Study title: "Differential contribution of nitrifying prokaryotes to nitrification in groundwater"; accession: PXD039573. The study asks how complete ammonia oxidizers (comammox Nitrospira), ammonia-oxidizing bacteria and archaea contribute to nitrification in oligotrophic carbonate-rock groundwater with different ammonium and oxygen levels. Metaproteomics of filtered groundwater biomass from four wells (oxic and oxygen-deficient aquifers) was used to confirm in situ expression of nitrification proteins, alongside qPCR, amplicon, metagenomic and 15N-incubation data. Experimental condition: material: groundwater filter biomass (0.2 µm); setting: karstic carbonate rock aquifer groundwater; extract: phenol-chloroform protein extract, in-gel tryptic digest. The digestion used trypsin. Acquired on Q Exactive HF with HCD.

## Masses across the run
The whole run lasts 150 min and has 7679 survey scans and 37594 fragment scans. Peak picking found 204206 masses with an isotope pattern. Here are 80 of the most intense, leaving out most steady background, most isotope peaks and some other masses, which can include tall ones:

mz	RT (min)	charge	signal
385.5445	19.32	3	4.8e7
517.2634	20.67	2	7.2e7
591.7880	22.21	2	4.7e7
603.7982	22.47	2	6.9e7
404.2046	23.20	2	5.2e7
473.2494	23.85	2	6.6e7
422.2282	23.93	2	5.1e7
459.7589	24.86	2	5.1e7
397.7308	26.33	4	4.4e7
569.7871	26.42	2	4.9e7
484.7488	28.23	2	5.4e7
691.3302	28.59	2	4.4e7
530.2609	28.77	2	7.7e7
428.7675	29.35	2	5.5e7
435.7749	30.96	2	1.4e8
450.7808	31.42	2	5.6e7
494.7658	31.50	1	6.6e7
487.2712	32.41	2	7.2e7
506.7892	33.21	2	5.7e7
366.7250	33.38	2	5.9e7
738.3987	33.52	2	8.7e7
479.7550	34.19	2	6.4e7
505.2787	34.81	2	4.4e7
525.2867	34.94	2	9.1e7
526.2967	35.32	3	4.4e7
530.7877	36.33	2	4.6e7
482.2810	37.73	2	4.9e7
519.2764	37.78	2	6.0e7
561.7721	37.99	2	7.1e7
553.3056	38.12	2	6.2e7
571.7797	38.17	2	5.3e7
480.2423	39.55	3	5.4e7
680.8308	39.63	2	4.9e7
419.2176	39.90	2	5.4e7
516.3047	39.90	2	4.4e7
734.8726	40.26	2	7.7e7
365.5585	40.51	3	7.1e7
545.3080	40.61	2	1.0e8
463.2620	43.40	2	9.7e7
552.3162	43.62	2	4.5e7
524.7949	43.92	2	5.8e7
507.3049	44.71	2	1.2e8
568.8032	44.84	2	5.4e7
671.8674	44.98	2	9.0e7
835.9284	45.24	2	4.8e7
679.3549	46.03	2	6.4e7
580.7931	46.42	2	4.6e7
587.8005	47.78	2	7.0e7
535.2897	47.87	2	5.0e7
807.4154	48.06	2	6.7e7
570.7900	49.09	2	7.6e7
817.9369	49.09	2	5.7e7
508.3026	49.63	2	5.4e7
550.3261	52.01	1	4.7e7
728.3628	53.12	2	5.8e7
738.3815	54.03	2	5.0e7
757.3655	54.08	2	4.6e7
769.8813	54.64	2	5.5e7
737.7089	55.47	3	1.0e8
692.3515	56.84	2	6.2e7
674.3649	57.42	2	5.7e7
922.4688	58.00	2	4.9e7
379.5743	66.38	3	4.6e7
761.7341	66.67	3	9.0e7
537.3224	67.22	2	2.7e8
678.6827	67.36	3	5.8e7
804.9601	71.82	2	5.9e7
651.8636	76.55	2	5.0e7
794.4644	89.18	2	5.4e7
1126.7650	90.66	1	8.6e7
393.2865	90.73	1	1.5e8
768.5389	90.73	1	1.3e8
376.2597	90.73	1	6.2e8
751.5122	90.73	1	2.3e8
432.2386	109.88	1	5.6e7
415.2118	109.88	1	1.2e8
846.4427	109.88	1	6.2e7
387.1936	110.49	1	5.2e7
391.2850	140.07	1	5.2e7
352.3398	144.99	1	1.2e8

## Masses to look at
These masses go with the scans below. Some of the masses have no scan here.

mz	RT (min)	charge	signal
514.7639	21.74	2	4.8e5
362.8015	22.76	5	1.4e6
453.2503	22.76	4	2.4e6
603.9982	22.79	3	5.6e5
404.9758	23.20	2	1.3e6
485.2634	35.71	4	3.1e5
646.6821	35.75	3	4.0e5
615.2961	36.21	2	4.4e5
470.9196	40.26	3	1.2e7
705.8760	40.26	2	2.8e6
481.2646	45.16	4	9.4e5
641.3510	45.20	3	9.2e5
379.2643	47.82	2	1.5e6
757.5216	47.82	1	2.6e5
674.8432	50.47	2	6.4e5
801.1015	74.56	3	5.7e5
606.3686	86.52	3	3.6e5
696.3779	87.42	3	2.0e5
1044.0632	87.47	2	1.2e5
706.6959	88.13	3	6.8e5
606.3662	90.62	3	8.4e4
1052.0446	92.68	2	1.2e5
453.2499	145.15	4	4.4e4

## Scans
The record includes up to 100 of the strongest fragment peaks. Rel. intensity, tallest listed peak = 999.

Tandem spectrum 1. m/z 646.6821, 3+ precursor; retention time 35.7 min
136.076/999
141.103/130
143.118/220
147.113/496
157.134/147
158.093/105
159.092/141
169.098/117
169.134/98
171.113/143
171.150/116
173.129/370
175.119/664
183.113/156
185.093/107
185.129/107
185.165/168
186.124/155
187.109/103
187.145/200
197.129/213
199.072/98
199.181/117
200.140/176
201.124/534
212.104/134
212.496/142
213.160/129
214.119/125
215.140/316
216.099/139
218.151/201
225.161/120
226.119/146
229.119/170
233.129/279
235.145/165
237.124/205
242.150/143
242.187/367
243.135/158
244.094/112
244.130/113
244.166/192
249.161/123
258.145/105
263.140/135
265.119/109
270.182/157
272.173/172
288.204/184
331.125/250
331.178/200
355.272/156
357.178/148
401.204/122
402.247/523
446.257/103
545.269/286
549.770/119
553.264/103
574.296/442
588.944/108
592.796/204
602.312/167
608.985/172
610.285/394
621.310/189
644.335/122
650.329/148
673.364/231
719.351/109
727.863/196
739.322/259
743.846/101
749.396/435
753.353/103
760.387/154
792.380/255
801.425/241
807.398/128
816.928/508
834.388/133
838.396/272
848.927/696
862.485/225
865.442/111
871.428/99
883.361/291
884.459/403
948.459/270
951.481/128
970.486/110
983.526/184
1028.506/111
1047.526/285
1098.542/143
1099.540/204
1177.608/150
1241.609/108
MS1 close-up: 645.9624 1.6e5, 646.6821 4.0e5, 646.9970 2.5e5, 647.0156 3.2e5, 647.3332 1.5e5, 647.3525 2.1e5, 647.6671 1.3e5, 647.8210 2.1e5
Peak assignments:
175.119,y1
402.247,y4
574.296,y6
673.364,y7
801.425,y8
948.459,y9
1047.526,y10
592.796,y11 2+
1241.609,y12
621.310,y12 2+
727.863,y14 2+
792.380,y15 2+
848.927,y16 2+
608.985,y17 3+
242.187,b2
355.272,b3
446.257,b8 2+
158.093,y1-NH3
884.459,y9-CH4SO
983.526,y10-CH4SO
1177.608,y12-CH4SO
719.351,y14-NH3 2+
816.928,y16-CH4SO 2+
225.161,b2-NH3
169.134,b3-H2O 2+
760.387,b14-NH3 2+
357.178,LEN internal
Proposed peptide: LKLENVGHVM[Oxidation]QVGDGVAR
Assignment confidence: confident

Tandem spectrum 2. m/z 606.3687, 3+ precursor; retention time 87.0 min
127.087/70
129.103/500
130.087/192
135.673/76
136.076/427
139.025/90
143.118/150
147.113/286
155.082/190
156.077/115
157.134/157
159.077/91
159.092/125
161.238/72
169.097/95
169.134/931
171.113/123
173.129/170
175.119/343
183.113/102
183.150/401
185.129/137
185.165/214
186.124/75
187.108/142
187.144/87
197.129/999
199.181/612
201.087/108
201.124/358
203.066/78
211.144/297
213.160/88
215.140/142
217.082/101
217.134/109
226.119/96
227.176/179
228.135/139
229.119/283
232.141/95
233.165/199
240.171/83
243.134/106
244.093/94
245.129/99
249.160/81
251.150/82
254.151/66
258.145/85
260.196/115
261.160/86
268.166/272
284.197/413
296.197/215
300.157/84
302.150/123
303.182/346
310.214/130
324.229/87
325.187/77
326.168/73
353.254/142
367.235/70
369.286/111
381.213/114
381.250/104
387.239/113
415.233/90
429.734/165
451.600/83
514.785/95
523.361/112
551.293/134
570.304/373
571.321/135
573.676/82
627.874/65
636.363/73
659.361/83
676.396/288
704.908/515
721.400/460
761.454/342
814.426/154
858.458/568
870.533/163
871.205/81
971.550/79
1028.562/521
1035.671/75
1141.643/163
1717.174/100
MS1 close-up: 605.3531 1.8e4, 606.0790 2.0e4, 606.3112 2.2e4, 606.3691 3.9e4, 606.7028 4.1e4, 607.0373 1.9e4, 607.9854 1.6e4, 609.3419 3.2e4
Peak assignments:
175.119,y1
232.141,y2
551.293,y5
721.400,y7
858.458,y8
429.734,y8 2+
971.550,y9
1028.562,y10
514.785,y10 2+
1141.643,y11
571.321,y11 2+
627.874,y12 2+
676.396,y13 2+
704.908,y14 2+
761.454,y15 2+
197.129,b2
296.197,b3
169.134,a2
268.166,IGP internal
284.197,ILG internal
310.214,PVI internal
324.229,PIL internal
367.235,PVIG internal
381.250,IGPI internal
Proposed peptide: VPVIGPILGLHGLFATGR
Assignment confidence: confident

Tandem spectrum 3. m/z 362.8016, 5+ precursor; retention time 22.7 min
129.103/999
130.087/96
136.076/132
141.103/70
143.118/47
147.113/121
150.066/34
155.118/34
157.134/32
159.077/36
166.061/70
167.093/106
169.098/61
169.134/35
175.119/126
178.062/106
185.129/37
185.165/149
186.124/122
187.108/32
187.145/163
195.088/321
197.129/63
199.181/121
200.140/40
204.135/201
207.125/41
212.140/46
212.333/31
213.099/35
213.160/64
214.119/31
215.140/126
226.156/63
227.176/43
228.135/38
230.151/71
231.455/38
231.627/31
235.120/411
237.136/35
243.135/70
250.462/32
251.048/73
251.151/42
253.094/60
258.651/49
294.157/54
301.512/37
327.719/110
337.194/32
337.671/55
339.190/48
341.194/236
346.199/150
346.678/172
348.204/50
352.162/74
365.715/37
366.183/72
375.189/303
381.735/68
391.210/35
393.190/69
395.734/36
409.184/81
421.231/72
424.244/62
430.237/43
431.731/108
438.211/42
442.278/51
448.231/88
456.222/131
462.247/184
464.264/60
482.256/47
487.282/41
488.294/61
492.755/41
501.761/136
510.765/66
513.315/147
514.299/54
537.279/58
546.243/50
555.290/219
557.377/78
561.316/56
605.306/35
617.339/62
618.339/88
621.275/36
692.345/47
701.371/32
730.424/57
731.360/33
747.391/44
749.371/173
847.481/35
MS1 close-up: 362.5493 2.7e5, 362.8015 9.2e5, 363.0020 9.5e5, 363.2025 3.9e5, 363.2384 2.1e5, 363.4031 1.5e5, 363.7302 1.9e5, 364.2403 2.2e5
Peak assignments:
147.113,y1
204.135,y2
341.194,y3
456.222,y4
555.290,y5
692.345,y6
346.678,y6 2+
231.455,y6 3+
749.371,y7
375.189,y7 2+
250.462,y7 3+
431.731,y8 2+
482.256,y9 2+
510.765,y10 2+
230.151,b2
464.264,b4
346.199,b6 2+
395.734,b7 2+
847.481,b8
424.244,b8 2+
129.103,y1-H2O
130.087,y1-NH3
186.124,y2-H2O
187.108,y2-NH3
438.211,y4-H2O
537.279,y5-H2O
337.671,y6-H2O 2+
731.360,y7-H2O
366.183,y7-H2O 2+
501.761,y10-H2O 2+
212.140,b2-H2O
337.194,b6-H2O 2+
294.157,GHV internal
348.204,PHI internal
352.162,HVD internal
409.184,GHVD internal
462.247,PHIN internal
561.316,PHINV internal
618.339,PHINVG internal
Proposed peptide: TKPHINVGTIGHVDHGK
Assignment confidence: confident

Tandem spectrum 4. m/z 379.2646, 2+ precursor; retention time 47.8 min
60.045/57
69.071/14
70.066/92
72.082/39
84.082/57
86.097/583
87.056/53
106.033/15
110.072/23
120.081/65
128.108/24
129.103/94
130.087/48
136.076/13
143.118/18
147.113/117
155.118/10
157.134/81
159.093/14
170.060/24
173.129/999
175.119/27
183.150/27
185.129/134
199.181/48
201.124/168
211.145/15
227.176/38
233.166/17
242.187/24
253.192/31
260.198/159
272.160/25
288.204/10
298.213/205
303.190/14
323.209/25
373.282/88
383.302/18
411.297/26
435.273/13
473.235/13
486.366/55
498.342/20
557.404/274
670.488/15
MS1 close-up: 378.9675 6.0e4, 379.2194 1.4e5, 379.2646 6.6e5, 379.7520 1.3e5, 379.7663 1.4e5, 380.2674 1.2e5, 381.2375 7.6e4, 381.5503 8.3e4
Peak assignments:
147.113,y1
260.198,y2
373.282,y3
486.366,y4
557.404,y5
670.488,y6
201.124,b2
272.160,b3
129.103,y1-H2O
130.087,y1-NH3
242.187,y2-H2O
60.045,a1
173.129,a2
157.134,LA-CO internal
185.129,LA internal
199.181,LL-CO internal
227.176,LL internal
298.213,LAL internal
411.297,LALL internal
84.082,imm(K-NH3)
86.097,imm(L/I)
Proposed peptide: SLALLLK
Assignment confidence: confident

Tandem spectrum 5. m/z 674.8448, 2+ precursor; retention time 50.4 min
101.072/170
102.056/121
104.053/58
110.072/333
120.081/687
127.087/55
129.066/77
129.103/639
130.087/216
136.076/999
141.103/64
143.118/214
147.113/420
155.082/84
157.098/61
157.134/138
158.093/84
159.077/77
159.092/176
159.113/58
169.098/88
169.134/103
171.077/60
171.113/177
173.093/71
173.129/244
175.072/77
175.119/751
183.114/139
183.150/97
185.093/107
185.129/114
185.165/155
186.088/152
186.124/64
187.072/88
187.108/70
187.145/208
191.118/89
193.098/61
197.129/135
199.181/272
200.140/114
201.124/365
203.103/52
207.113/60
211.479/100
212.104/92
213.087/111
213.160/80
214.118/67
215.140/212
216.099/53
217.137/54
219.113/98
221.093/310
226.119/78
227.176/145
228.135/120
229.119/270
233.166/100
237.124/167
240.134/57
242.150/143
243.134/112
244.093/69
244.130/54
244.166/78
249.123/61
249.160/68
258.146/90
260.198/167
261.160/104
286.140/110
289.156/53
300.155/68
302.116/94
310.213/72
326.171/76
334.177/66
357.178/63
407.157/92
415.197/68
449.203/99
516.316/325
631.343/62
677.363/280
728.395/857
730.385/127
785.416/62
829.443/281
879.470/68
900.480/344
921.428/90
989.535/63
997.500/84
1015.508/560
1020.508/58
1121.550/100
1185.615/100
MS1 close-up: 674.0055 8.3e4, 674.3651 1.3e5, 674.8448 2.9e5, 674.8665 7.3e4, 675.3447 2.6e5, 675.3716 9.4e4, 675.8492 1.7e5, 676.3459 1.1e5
Peak assignments:
175.119,y1
516.316,y4
631.343,y5
728.395,y6
829.443,y7
900.480,y8
1015.508,y9
1185.615,y11
221.093,b2
334.177,b3
449.203,b4
158.093,y1-NH3
997.500,y9-H2O
193.098,a2
286.140,GID internal
300.155,IDA internal
326.171,PDI internal
357.178,GIDA internal
136.076,imm(Y)
Proposed peptide: YGIDATPDILDR
Assignment confidence: confident

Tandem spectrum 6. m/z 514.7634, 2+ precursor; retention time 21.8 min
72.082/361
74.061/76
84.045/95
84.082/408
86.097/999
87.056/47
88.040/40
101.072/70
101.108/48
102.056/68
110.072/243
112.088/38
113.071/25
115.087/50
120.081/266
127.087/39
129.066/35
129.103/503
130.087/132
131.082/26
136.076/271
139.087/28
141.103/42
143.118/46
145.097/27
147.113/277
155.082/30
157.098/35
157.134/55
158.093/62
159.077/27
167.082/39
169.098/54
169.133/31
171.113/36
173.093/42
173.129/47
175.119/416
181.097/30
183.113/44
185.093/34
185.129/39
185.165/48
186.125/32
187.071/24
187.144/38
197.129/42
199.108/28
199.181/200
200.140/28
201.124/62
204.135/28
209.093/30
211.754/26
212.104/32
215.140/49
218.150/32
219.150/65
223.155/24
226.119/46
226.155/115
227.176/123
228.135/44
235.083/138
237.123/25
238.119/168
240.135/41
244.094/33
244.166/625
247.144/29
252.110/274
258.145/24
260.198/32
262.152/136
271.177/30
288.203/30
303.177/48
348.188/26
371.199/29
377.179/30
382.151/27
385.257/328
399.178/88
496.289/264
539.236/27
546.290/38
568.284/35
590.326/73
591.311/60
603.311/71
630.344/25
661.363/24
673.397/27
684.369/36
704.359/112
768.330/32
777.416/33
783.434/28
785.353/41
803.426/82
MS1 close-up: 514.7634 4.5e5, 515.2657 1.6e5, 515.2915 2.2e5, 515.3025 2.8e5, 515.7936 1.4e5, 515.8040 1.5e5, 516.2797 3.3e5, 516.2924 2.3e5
Peak assignments:
147.113,y1
244.166,y2
630.344,y6
777.416,y7
252.110,b2
399.178,b3
785.353,b7
129.103,y1-H2O
130.087,y1-NH3
226.155,y2-H2O
235.083,b2-NH3
382.151,b3-NH3
539.236,b5-H2O
768.330,b7-NH3
87.056,a1
84.082,imm(K-NH3)
86.097,imm(L/I)
88.040,imm(D)
101.108,imm(K)
110.072,imm(H)
120.081,imm(F)
Proposed peptide: NHFSALDPK
Assignment confidence: possible

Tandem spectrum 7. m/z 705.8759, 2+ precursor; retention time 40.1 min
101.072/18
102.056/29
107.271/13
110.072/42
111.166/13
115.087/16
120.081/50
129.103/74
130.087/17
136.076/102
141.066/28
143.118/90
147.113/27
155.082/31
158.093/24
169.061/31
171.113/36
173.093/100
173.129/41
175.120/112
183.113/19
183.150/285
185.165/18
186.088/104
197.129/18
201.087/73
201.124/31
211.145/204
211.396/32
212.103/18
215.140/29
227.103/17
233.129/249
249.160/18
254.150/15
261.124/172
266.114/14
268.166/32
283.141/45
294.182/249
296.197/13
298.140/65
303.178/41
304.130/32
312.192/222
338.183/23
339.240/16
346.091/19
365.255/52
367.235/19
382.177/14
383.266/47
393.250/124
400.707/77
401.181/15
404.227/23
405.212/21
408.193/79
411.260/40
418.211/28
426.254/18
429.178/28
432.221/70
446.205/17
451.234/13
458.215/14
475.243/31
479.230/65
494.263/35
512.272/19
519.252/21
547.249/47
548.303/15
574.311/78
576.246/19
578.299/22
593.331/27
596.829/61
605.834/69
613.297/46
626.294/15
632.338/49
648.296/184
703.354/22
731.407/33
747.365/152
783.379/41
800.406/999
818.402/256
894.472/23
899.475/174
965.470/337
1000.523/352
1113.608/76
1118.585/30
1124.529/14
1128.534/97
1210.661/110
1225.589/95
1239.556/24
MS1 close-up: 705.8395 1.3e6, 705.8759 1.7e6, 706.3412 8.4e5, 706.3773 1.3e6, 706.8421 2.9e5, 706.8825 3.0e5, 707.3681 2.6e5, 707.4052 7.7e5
Peak assignments:
175.120,y1
338.183,y2
475.243,y3
574.311,y4
703.354,y5
800.406,y6
400.707,y6 2+
899.475,y7
1000.523,y8
1113.608,y9
1210.661,y10
605.834,y10 2+
201.087,b2
298.140,b3
512.272,b5
158.093,y1-NH3
458.215,y3-NH3
783.379,y6-NH3
548.303,y9-H2O 2+
596.829,y10-H2O 2+
494.263,b5-H2O
593.331,b6-H2O
173.093,a2
294.182,PLT-H2O internal
312.192,PLT internal
411.260,PLTV internal
626.294,PEVHY internal
102.056,imm(E)
110.072,imm(H)
136.076,imm(Y)
Proposed peptide: AEPLTVPEVHYR
Assignment confidence: confident

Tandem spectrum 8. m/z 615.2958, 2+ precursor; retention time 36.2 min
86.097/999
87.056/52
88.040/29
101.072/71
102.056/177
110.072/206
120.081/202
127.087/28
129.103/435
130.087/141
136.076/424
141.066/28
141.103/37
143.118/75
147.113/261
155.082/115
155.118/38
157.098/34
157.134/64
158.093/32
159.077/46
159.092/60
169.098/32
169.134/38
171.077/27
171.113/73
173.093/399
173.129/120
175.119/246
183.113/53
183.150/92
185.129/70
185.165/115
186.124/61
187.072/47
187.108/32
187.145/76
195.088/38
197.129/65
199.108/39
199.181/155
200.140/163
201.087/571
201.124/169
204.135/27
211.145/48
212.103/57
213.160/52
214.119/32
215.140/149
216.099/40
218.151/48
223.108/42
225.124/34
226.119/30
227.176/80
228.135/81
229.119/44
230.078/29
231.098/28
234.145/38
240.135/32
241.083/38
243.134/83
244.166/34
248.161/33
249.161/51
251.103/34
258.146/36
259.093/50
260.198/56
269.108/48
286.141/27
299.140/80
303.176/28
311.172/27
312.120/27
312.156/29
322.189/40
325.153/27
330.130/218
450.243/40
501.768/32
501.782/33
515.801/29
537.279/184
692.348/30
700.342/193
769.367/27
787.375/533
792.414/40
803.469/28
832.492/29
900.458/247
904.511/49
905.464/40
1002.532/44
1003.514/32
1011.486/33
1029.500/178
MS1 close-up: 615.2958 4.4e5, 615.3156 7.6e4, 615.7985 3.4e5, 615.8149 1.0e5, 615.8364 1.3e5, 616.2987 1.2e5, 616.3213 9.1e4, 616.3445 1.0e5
Peak assignments:
175.119,y1
322.189,y2
450.243,y3
537.279,y4
700.342,y5
787.375,y6
900.458,y7
1029.500,y8
201.087,b2
330.130,b3
158.093,y1-NH3
769.367,y6-H2O
1011.486,y8-H2O
312.120,b3-H2O
173.093,a2
173.129,IS-CO internal
183.113,IS-H2O internal
201.124,IS internal
215.140,EI-CO internal
216.099,SQ internal
223.108,SY-CO internal
225.124,EI-H2O internal
231.098,EE-CO internal
241.083,EE-H2O internal
243.134,EI internal
251.103,SY internal
259.093,EE internal
86.097,imm(L/I)
101.072,imm(Q)
102.056,imm(E)
120.081,imm(F)
136.076,imm(Y)
Proposed peptide: AEEISYSQFR
Assignment confidence: confident

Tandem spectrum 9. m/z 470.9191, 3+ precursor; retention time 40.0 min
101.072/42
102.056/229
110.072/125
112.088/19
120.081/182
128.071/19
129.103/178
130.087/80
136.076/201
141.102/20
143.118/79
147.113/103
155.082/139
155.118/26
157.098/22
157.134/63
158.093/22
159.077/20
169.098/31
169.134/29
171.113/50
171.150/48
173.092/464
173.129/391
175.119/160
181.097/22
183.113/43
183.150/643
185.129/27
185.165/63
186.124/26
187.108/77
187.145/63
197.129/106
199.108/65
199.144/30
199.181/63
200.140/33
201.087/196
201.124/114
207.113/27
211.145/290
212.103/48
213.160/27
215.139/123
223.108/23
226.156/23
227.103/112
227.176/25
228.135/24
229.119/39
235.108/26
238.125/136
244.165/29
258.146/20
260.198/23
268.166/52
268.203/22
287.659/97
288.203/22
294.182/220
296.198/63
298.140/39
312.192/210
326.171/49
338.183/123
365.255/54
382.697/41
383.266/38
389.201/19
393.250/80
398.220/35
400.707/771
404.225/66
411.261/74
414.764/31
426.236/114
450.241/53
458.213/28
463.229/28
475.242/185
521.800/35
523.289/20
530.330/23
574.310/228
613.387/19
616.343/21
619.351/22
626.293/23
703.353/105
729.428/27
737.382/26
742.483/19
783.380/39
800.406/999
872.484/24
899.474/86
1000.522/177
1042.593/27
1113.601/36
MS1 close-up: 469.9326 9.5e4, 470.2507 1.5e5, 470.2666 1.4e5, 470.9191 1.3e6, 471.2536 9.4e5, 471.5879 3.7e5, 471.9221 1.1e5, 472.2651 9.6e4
The same neutral mass as scan 7, in a different charge state and at about the same time. Shared peaks include that scan's y3, y4, y5, y6, y6 2+, y7, y8 and y9.
Peak assignments:
175.119,y1
338.183,y2
475.242,y3
238.125,y3 2+
574.310,y4
287.659,y4 2+
703.353,y5
800.406,y6
400.707,y6 2+
899.474,y7
450.241,y7 2+
1000.522,y8
1113.601,y9
404.225,y10 3+
201.087,b2
298.140,b3
158.093,y1-NH3
458.213,y3-NH3
783.380,y6-NH3
173.092,a2
169.134,VP-CO internal
173.129,TV-CO internal
183.113,TV-H2O internal
183.150,PL-CO internal
187.145,LT-CO internal
197.129,VP internal
199.108,EP-CO internal
201.124,TV internal
211.145,PL internal
215.139,LT internal
227.103,EP internal
229.119,EV internal
294.182,PLT-H2O internal
312.192,PLT internal
326.171,VPE internal
411.261,PLTV internal
463.229,PEVH internal
626.293,PEVHY internal
102.056,imm(E)
110.072,imm(H)
112.088,imm(R-NH3)
136.076,imm(Y)
Proposed peptide: AEPLTVPEVHYR
Assignment confidence: confident

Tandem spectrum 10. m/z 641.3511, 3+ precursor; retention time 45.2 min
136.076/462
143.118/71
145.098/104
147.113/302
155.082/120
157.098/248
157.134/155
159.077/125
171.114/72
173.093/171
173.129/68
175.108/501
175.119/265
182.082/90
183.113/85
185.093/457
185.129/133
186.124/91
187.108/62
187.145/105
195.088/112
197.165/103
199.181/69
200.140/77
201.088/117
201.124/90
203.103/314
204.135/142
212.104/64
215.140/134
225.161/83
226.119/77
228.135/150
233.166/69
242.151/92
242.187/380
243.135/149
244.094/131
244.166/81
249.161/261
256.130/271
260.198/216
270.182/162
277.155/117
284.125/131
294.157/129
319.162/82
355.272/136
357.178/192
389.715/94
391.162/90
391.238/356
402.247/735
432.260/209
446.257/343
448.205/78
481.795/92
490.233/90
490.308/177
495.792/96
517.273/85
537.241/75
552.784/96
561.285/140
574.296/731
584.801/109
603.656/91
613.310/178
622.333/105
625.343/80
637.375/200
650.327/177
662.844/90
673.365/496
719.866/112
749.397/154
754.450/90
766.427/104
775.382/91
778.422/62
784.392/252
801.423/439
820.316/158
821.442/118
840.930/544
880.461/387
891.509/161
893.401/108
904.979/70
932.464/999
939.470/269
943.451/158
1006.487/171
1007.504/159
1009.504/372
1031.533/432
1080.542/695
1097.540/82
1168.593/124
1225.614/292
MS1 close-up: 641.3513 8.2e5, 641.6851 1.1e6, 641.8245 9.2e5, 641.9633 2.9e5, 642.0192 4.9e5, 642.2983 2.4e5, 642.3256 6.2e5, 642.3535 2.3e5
Compared with scan 1, the neutral mass is about 15.99 Da lighter. Shared peaks include that scan's b2, b3, b8 2+, y1, y4, y6, y7 and y8. Moved by the same mass, divided by the ion's charge: that scan's y9 to 932.464, y10 to 1031.533, y11 2+ to 584.801, y12 to 1225.614, y12 2+ to 613.310.
Peak assignments:
175.119,y1
402.247,y4
517.273,y5
574.296,y6
673.365,y7
801.423,y8
932.464,y9
1031.533,y10
1168.593,y11
584.801,y11 2+
1225.614,y12
613.310,y12 2+
662.844,y13 2+
719.866,y14 2+
784.392,y15 2+
840.930,y16 2+
904.979,y17 2+
603.656,y17 3+
242.187,b2
355.272,b3
754.450,b7
891.509,b8
446.257,b8 2+
495.792,b9 2+
625.343,b11 2+
775.382,y15-H2O 2+
225.161,b2-NH3
228.135,GVA internal
294.157,VGH internal
357.178,LEN internal
Proposed peptide: LKLENVGHVMQVGDGVAR
Assignment confidence: confident

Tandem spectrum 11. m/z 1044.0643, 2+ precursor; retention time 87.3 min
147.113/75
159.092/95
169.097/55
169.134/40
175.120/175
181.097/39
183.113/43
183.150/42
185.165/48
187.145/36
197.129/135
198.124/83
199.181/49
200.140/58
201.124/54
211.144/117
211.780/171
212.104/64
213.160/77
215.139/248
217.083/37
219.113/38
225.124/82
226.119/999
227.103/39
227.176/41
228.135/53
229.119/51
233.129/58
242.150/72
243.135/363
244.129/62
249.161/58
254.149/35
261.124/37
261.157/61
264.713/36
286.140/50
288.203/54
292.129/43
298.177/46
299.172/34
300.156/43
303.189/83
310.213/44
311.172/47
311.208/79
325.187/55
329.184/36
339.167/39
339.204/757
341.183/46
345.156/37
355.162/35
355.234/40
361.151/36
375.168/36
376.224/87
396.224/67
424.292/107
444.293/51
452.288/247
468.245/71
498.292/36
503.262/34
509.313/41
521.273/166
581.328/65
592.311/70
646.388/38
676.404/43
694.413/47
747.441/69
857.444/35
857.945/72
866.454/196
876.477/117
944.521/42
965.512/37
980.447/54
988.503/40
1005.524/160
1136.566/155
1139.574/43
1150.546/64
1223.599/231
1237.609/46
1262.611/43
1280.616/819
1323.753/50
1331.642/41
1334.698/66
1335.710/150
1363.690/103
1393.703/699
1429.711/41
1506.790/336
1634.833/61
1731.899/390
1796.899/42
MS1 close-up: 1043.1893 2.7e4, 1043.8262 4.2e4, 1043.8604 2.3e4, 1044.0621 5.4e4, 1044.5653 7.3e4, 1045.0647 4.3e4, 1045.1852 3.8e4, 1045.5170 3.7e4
Peak assignments:
175.120,y1
288.203,y2
444.293,y4
646.388,y6
747.441,y7
876.477,y8
1005.524,y9
503.262,y9 2+
1136.566,y10
1223.599,y11
1280.616,y12
1393.703,y13
1506.790,y14
1634.833,y15
1731.899,y16
866.454,y16 2+
243.135,b2
581.328,b5
694.413,b6
988.503,y9-NH3
1262.611,y12-H2O
857.444,y16-H2O 2+
857.945,y16-NH3 2+
225.124,b2-H2O
676.404,b6-H2O
215.139,a2
183.150,IP-CO internal
185.165,VI-CO internal
198.124,PQ-CO internal
199.181,LI-CO internal
211.144,IP internal
213.160,VI internal
226.119,PQ internal
227.176,LI internal
242.150,QI internal
339.204,IPQ internal
355.234,QIL internal
452.288,LIPQ internal
509.313,PQILG internal
Proposed peptide: ELIPQILGSMEETTTGVIR
Assignment confidence: confident

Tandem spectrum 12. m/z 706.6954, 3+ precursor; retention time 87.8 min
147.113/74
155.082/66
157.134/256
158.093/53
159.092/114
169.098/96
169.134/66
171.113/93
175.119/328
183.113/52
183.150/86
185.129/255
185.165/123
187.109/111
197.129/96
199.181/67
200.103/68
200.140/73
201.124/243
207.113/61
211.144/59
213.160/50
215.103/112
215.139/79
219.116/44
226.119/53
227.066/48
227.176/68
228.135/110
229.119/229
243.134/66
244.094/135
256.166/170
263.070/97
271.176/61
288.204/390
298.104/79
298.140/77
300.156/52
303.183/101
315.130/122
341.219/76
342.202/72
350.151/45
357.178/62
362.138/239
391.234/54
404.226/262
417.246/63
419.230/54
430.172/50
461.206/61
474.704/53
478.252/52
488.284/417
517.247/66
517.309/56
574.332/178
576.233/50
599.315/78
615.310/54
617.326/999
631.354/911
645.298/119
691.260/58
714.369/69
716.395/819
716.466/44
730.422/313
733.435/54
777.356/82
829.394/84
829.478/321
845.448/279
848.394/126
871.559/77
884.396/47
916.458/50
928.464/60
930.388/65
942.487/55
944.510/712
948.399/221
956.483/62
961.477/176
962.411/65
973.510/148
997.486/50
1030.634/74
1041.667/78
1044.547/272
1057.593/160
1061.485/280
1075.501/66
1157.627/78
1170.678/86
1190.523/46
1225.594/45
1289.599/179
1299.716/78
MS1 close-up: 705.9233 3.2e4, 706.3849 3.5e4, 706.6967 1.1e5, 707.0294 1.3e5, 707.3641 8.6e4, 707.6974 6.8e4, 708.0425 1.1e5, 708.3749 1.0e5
Peak assignments:
175.119,y1
288.204,y2
417.246,y3
488.284,y4
617.326,y5
716.395,y6
829.478,y7
944.510,y8
1057.593,y9
1170.678,y10
1299.716,y11
215.103,b2
362.138,b3
461.206,b4
576.233,b5
691.260,b6
948.399,b8
474.704,b8 2+
1061.485,b9
1289.599,b11
645.298,b11 2+
158.093,y1-NH3
271.176,y2-NH3
599.315,y5-H2O
298.140,b3-CH4SO
884.396,b8-CH4SO
930.388,b8-H2O
997.486,b9-CH4SO
1225.594,b11-CH4SO
187.109,a2
185.165,LV-CO internal
199.181,LI-CO internal
201.124,ID-CO internal
213.160,LV internal
215.139,EL-CO internal
227.176,LI internal
229.119,ID internal
243.134,EL internal
263.070,DM[Oxidation] internal
300.156,VEA internal
342.202,LID internal
Proposed peptide: VDM[Oxidation]VDDKELIDLVEAEIR
Assignment confidence: confident

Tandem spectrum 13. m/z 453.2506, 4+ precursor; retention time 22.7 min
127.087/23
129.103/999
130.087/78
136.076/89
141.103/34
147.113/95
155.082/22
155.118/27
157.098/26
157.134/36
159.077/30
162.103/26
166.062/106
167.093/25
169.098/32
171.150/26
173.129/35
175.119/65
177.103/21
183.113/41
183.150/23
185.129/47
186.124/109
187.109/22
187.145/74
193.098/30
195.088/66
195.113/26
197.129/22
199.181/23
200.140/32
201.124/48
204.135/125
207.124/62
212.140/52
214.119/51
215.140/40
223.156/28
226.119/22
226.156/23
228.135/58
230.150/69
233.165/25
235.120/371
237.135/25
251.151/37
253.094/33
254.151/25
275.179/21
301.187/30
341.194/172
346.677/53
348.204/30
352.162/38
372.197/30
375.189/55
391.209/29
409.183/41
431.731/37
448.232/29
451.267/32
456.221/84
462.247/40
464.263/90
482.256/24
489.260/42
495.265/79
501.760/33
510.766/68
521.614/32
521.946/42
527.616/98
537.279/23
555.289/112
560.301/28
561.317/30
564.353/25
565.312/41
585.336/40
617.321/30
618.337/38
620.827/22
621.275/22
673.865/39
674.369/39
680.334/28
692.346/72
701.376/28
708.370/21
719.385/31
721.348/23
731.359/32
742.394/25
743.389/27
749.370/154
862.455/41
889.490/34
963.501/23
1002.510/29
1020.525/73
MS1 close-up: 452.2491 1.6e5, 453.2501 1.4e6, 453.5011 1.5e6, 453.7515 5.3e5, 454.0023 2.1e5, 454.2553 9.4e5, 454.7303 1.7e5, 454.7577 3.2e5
The same neutral mass as scan 3, in a different charge state and at about the same time. Recurring here: that scan's y5, y6, y6 2+, y7, y7 2+, y8 2+, y9 2+ and y10 2+.
Peak assignments:
147.113,y1
204.135,y2
341.194,y3
456.221,y4
555.289,y5
692.346,y6
346.677,y6 2+
749.370,y7
375.189,y7 2+
862.455,y8
431.731,y8 2+
963.501,y9
482.256,y9 2+
1020.525,y10
510.766,y10 2+
560.301,y11 2+
617.321,y12 2+
673.865,y13 2+
742.394,y14 2+
495.265,y14 3+
527.616,y15 3+
230.150,b2
464.263,b4
129.103,y1-H2O
130.087,y1-NH3
186.124,y2-H2O
187.109,y2-NH3
537.279,y5-H2O
731.359,y7-H2O
1002.510,y10-H2O
501.760,y10-H2O 2+
212.140,b2-H2O
674.369,b6-NH3
348.204,PHI internal
352.162,HVD internal
409.183,GHVD internal
462.247,PHIN internal
561.317,PHINV internal
618.337,PHINVG internal
Proposed peptide: TKPHINVGTIGHVDHGK
Assignment confidence: confident

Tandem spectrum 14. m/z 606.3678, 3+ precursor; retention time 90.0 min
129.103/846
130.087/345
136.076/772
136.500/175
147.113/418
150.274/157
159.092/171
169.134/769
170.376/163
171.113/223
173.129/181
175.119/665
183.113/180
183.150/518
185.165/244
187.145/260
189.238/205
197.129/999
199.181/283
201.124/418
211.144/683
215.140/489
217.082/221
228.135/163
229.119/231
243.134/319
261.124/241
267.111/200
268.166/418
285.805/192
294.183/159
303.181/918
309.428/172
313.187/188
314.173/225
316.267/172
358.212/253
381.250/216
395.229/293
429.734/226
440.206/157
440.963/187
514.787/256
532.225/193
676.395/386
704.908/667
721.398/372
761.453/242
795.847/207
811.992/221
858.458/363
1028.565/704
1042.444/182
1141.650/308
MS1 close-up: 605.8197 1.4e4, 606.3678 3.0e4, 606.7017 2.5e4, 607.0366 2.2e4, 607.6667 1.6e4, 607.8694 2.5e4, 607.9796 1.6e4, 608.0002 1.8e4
The same precursor as scan 2, but 3 min later. Shared peaks include that scan's y8, y8 2+, y10, y10 2+, y11, y13 2+, y14 2+ and y15 2+.
Peak assignments:
175.119,y1
721.398,y7
858.458,y8
429.734,y8 2+
1028.565,y10
514.787,y10 2+
1141.650,y11
676.395,y13 2+
704.908,y14 2+
761.453,y15 2+
197.129,b2
169.134,a2
268.166,IGP internal
381.250,IGPI internal
Proposed peptide: VPVIGPILGLHGLFATGR
Assignment confidence: confident

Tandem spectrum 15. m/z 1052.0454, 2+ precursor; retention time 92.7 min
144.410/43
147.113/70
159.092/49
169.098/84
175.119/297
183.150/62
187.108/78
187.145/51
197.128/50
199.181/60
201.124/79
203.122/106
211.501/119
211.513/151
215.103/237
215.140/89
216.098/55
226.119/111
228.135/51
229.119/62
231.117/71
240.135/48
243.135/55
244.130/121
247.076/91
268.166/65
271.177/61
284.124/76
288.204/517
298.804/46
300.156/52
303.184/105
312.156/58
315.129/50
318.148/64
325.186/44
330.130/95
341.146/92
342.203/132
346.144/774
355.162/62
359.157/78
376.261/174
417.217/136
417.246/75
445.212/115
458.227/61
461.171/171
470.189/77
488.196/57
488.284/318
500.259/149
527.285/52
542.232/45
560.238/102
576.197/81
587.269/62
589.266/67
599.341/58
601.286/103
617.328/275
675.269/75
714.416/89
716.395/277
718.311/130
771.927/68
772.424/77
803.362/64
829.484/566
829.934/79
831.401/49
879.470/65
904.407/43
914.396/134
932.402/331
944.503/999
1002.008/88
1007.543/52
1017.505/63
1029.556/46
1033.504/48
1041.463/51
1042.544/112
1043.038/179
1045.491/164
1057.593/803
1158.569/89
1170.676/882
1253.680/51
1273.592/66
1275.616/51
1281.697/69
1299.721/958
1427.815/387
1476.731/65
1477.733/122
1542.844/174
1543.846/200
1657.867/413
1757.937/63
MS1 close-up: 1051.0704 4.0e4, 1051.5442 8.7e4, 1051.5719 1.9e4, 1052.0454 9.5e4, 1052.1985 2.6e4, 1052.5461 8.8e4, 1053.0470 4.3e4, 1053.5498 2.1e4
Peak assignments:
175.119,y1
288.204,y2
417.246,y3
488.284,y4
617.328,y5
716.395,y6
829.484,y7
944.503,y8
1057.593,y9
1170.676,y10
1299.721,y11
1427.815,y12
714.416,y12 2+
1542.844,y13
771.927,y13 2+
1657.867,y14
1002.008,y17 2+
215.103,b2
346.144,b3
445.212,b4
560.238,b5
675.269,b6
803.362,b7
932.402,b8
1045.491,b9
1158.569,b10
1273.592,b11
271.177,y2-NH3
1281.697,y11-H2O
542.232,b5-H2O
914.396,b8-H2O
187.108,a2
318.148,a3
417.217,a4
904.407,a8
1042.544,precursor-H2O 2+
201.124,ID-CO internal
203.122,MV-CO internal
215.140,EL-CO internal
229.119,ID internal
231.117,MV internal
243.135,EL internal
244.130,DK internal
247.076,DM internal
300.156,VEA internal
330.130,VDD internal
342.203,LID internal
359.157,DDK internal
458.227,VDDK internal
461.171,DMVD internal
772.424,y13 2+ 13C
1043.038,precursor-H2O 2+ 13C
1543.846,y13 13C
Proposed peptide: VDMVDDKELIDLVEAEIR picked at isotope +1
Assignment confidence: confident

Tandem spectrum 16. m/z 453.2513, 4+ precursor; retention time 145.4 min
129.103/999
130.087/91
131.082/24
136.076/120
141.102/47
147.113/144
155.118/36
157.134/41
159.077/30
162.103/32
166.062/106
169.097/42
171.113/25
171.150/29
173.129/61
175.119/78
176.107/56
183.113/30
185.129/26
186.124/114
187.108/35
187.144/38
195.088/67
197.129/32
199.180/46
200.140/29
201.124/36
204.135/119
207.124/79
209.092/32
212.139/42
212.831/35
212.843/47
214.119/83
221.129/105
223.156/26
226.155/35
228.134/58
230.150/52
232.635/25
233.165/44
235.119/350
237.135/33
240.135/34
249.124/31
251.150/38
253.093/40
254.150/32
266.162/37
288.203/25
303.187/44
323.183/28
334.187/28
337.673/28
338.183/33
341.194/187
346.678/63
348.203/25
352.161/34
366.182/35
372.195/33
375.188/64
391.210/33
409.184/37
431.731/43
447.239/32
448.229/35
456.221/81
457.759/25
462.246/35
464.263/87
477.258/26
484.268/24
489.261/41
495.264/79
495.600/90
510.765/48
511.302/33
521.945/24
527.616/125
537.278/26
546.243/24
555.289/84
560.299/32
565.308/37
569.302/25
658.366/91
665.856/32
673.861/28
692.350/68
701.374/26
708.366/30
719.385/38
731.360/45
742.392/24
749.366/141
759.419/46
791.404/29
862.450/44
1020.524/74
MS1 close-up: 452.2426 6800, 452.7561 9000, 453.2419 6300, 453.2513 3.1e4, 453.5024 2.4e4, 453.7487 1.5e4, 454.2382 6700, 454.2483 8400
Same precursor as scan 13, but 123 min later. Recurring here: scan 13's y8 2+, y10, y10 2+, y11 2+, y13 2+, y14 2+, y14 3+ and y15 3+.
Peak assignments:
147.113,y1
204.135,y2
341.194,y3
456.221,y4
555.289,y5
692.350,y6
346.678,y6 2+
749.366,y7
375.188,y7 2+
862.450,y8
431.731,y8 2+
1020.524,y10
510.765,y10 2+
560.299,y11 2+
673.861,y13 2+
742.392,y14 2+
495.264,y14 3+
527.616,y15 3+
230.150,b2
464.263,b4
232.635,b4 2+
129.103,y1-H2O
130.087,y1-NH3
186.124,y2-H2O
187.108,y2-NH3
323.183,y3-H2O
537.278,y5-H2O
337.673,y6-H2O 2+
731.360,y7-H2O
366.182,y7-H2O 2+
212.139,b2-H2O
447.239,b4-NH3
348.203,PHI internal
352.161,HVD internal
409.184,GHVD internal
462.246,PHIN internal
495.600,y14 3+ 13C
Proposed peptide: TKPHINVGTIGHVDHGK
Assignment confidence: confident

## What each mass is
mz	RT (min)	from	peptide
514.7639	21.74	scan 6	NHFSALDPK (only a guess)
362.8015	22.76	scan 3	TKPHINVGTIGHVDHGK
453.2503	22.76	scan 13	TKPHINVGTIGHVDHGK
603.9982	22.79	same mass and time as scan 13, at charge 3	TKPHINVGTIGHVDHGK
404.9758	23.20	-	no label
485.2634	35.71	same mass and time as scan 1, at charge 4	LKLENVGHVM[Oxidation]QVGDGVAR
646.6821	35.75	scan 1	LKLENVGHVM[Oxidation]QVGDGVAR
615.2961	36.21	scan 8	AEEISYSQFR
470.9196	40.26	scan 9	AEPLTVPEVHYR
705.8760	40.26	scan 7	AEPLTVPEVHYR
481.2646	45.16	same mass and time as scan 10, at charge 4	LKLENVGHVMQVGDGVAR
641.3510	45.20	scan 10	LKLENVGHVMQVGDGVAR
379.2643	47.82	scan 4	SLALLLK
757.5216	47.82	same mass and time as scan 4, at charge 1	SLALLLK
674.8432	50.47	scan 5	YGIDATPDILDR
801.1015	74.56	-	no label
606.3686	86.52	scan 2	VPVIGPILGLHGLFATGR
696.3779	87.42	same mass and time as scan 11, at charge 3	ELIPQILGSMEETTTGVIR
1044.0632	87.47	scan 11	ELIPQILGSMEETTTGVIR
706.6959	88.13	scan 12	VDM[Oxidation]VDDKELIDLVEAEIR
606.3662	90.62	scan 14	VPVIGPILGLHGLFATGR
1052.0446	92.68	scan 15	VDMVDDKELIDLVEAEIR picked at isotope +1
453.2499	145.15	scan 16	TKPHINVGTIGHVDHGK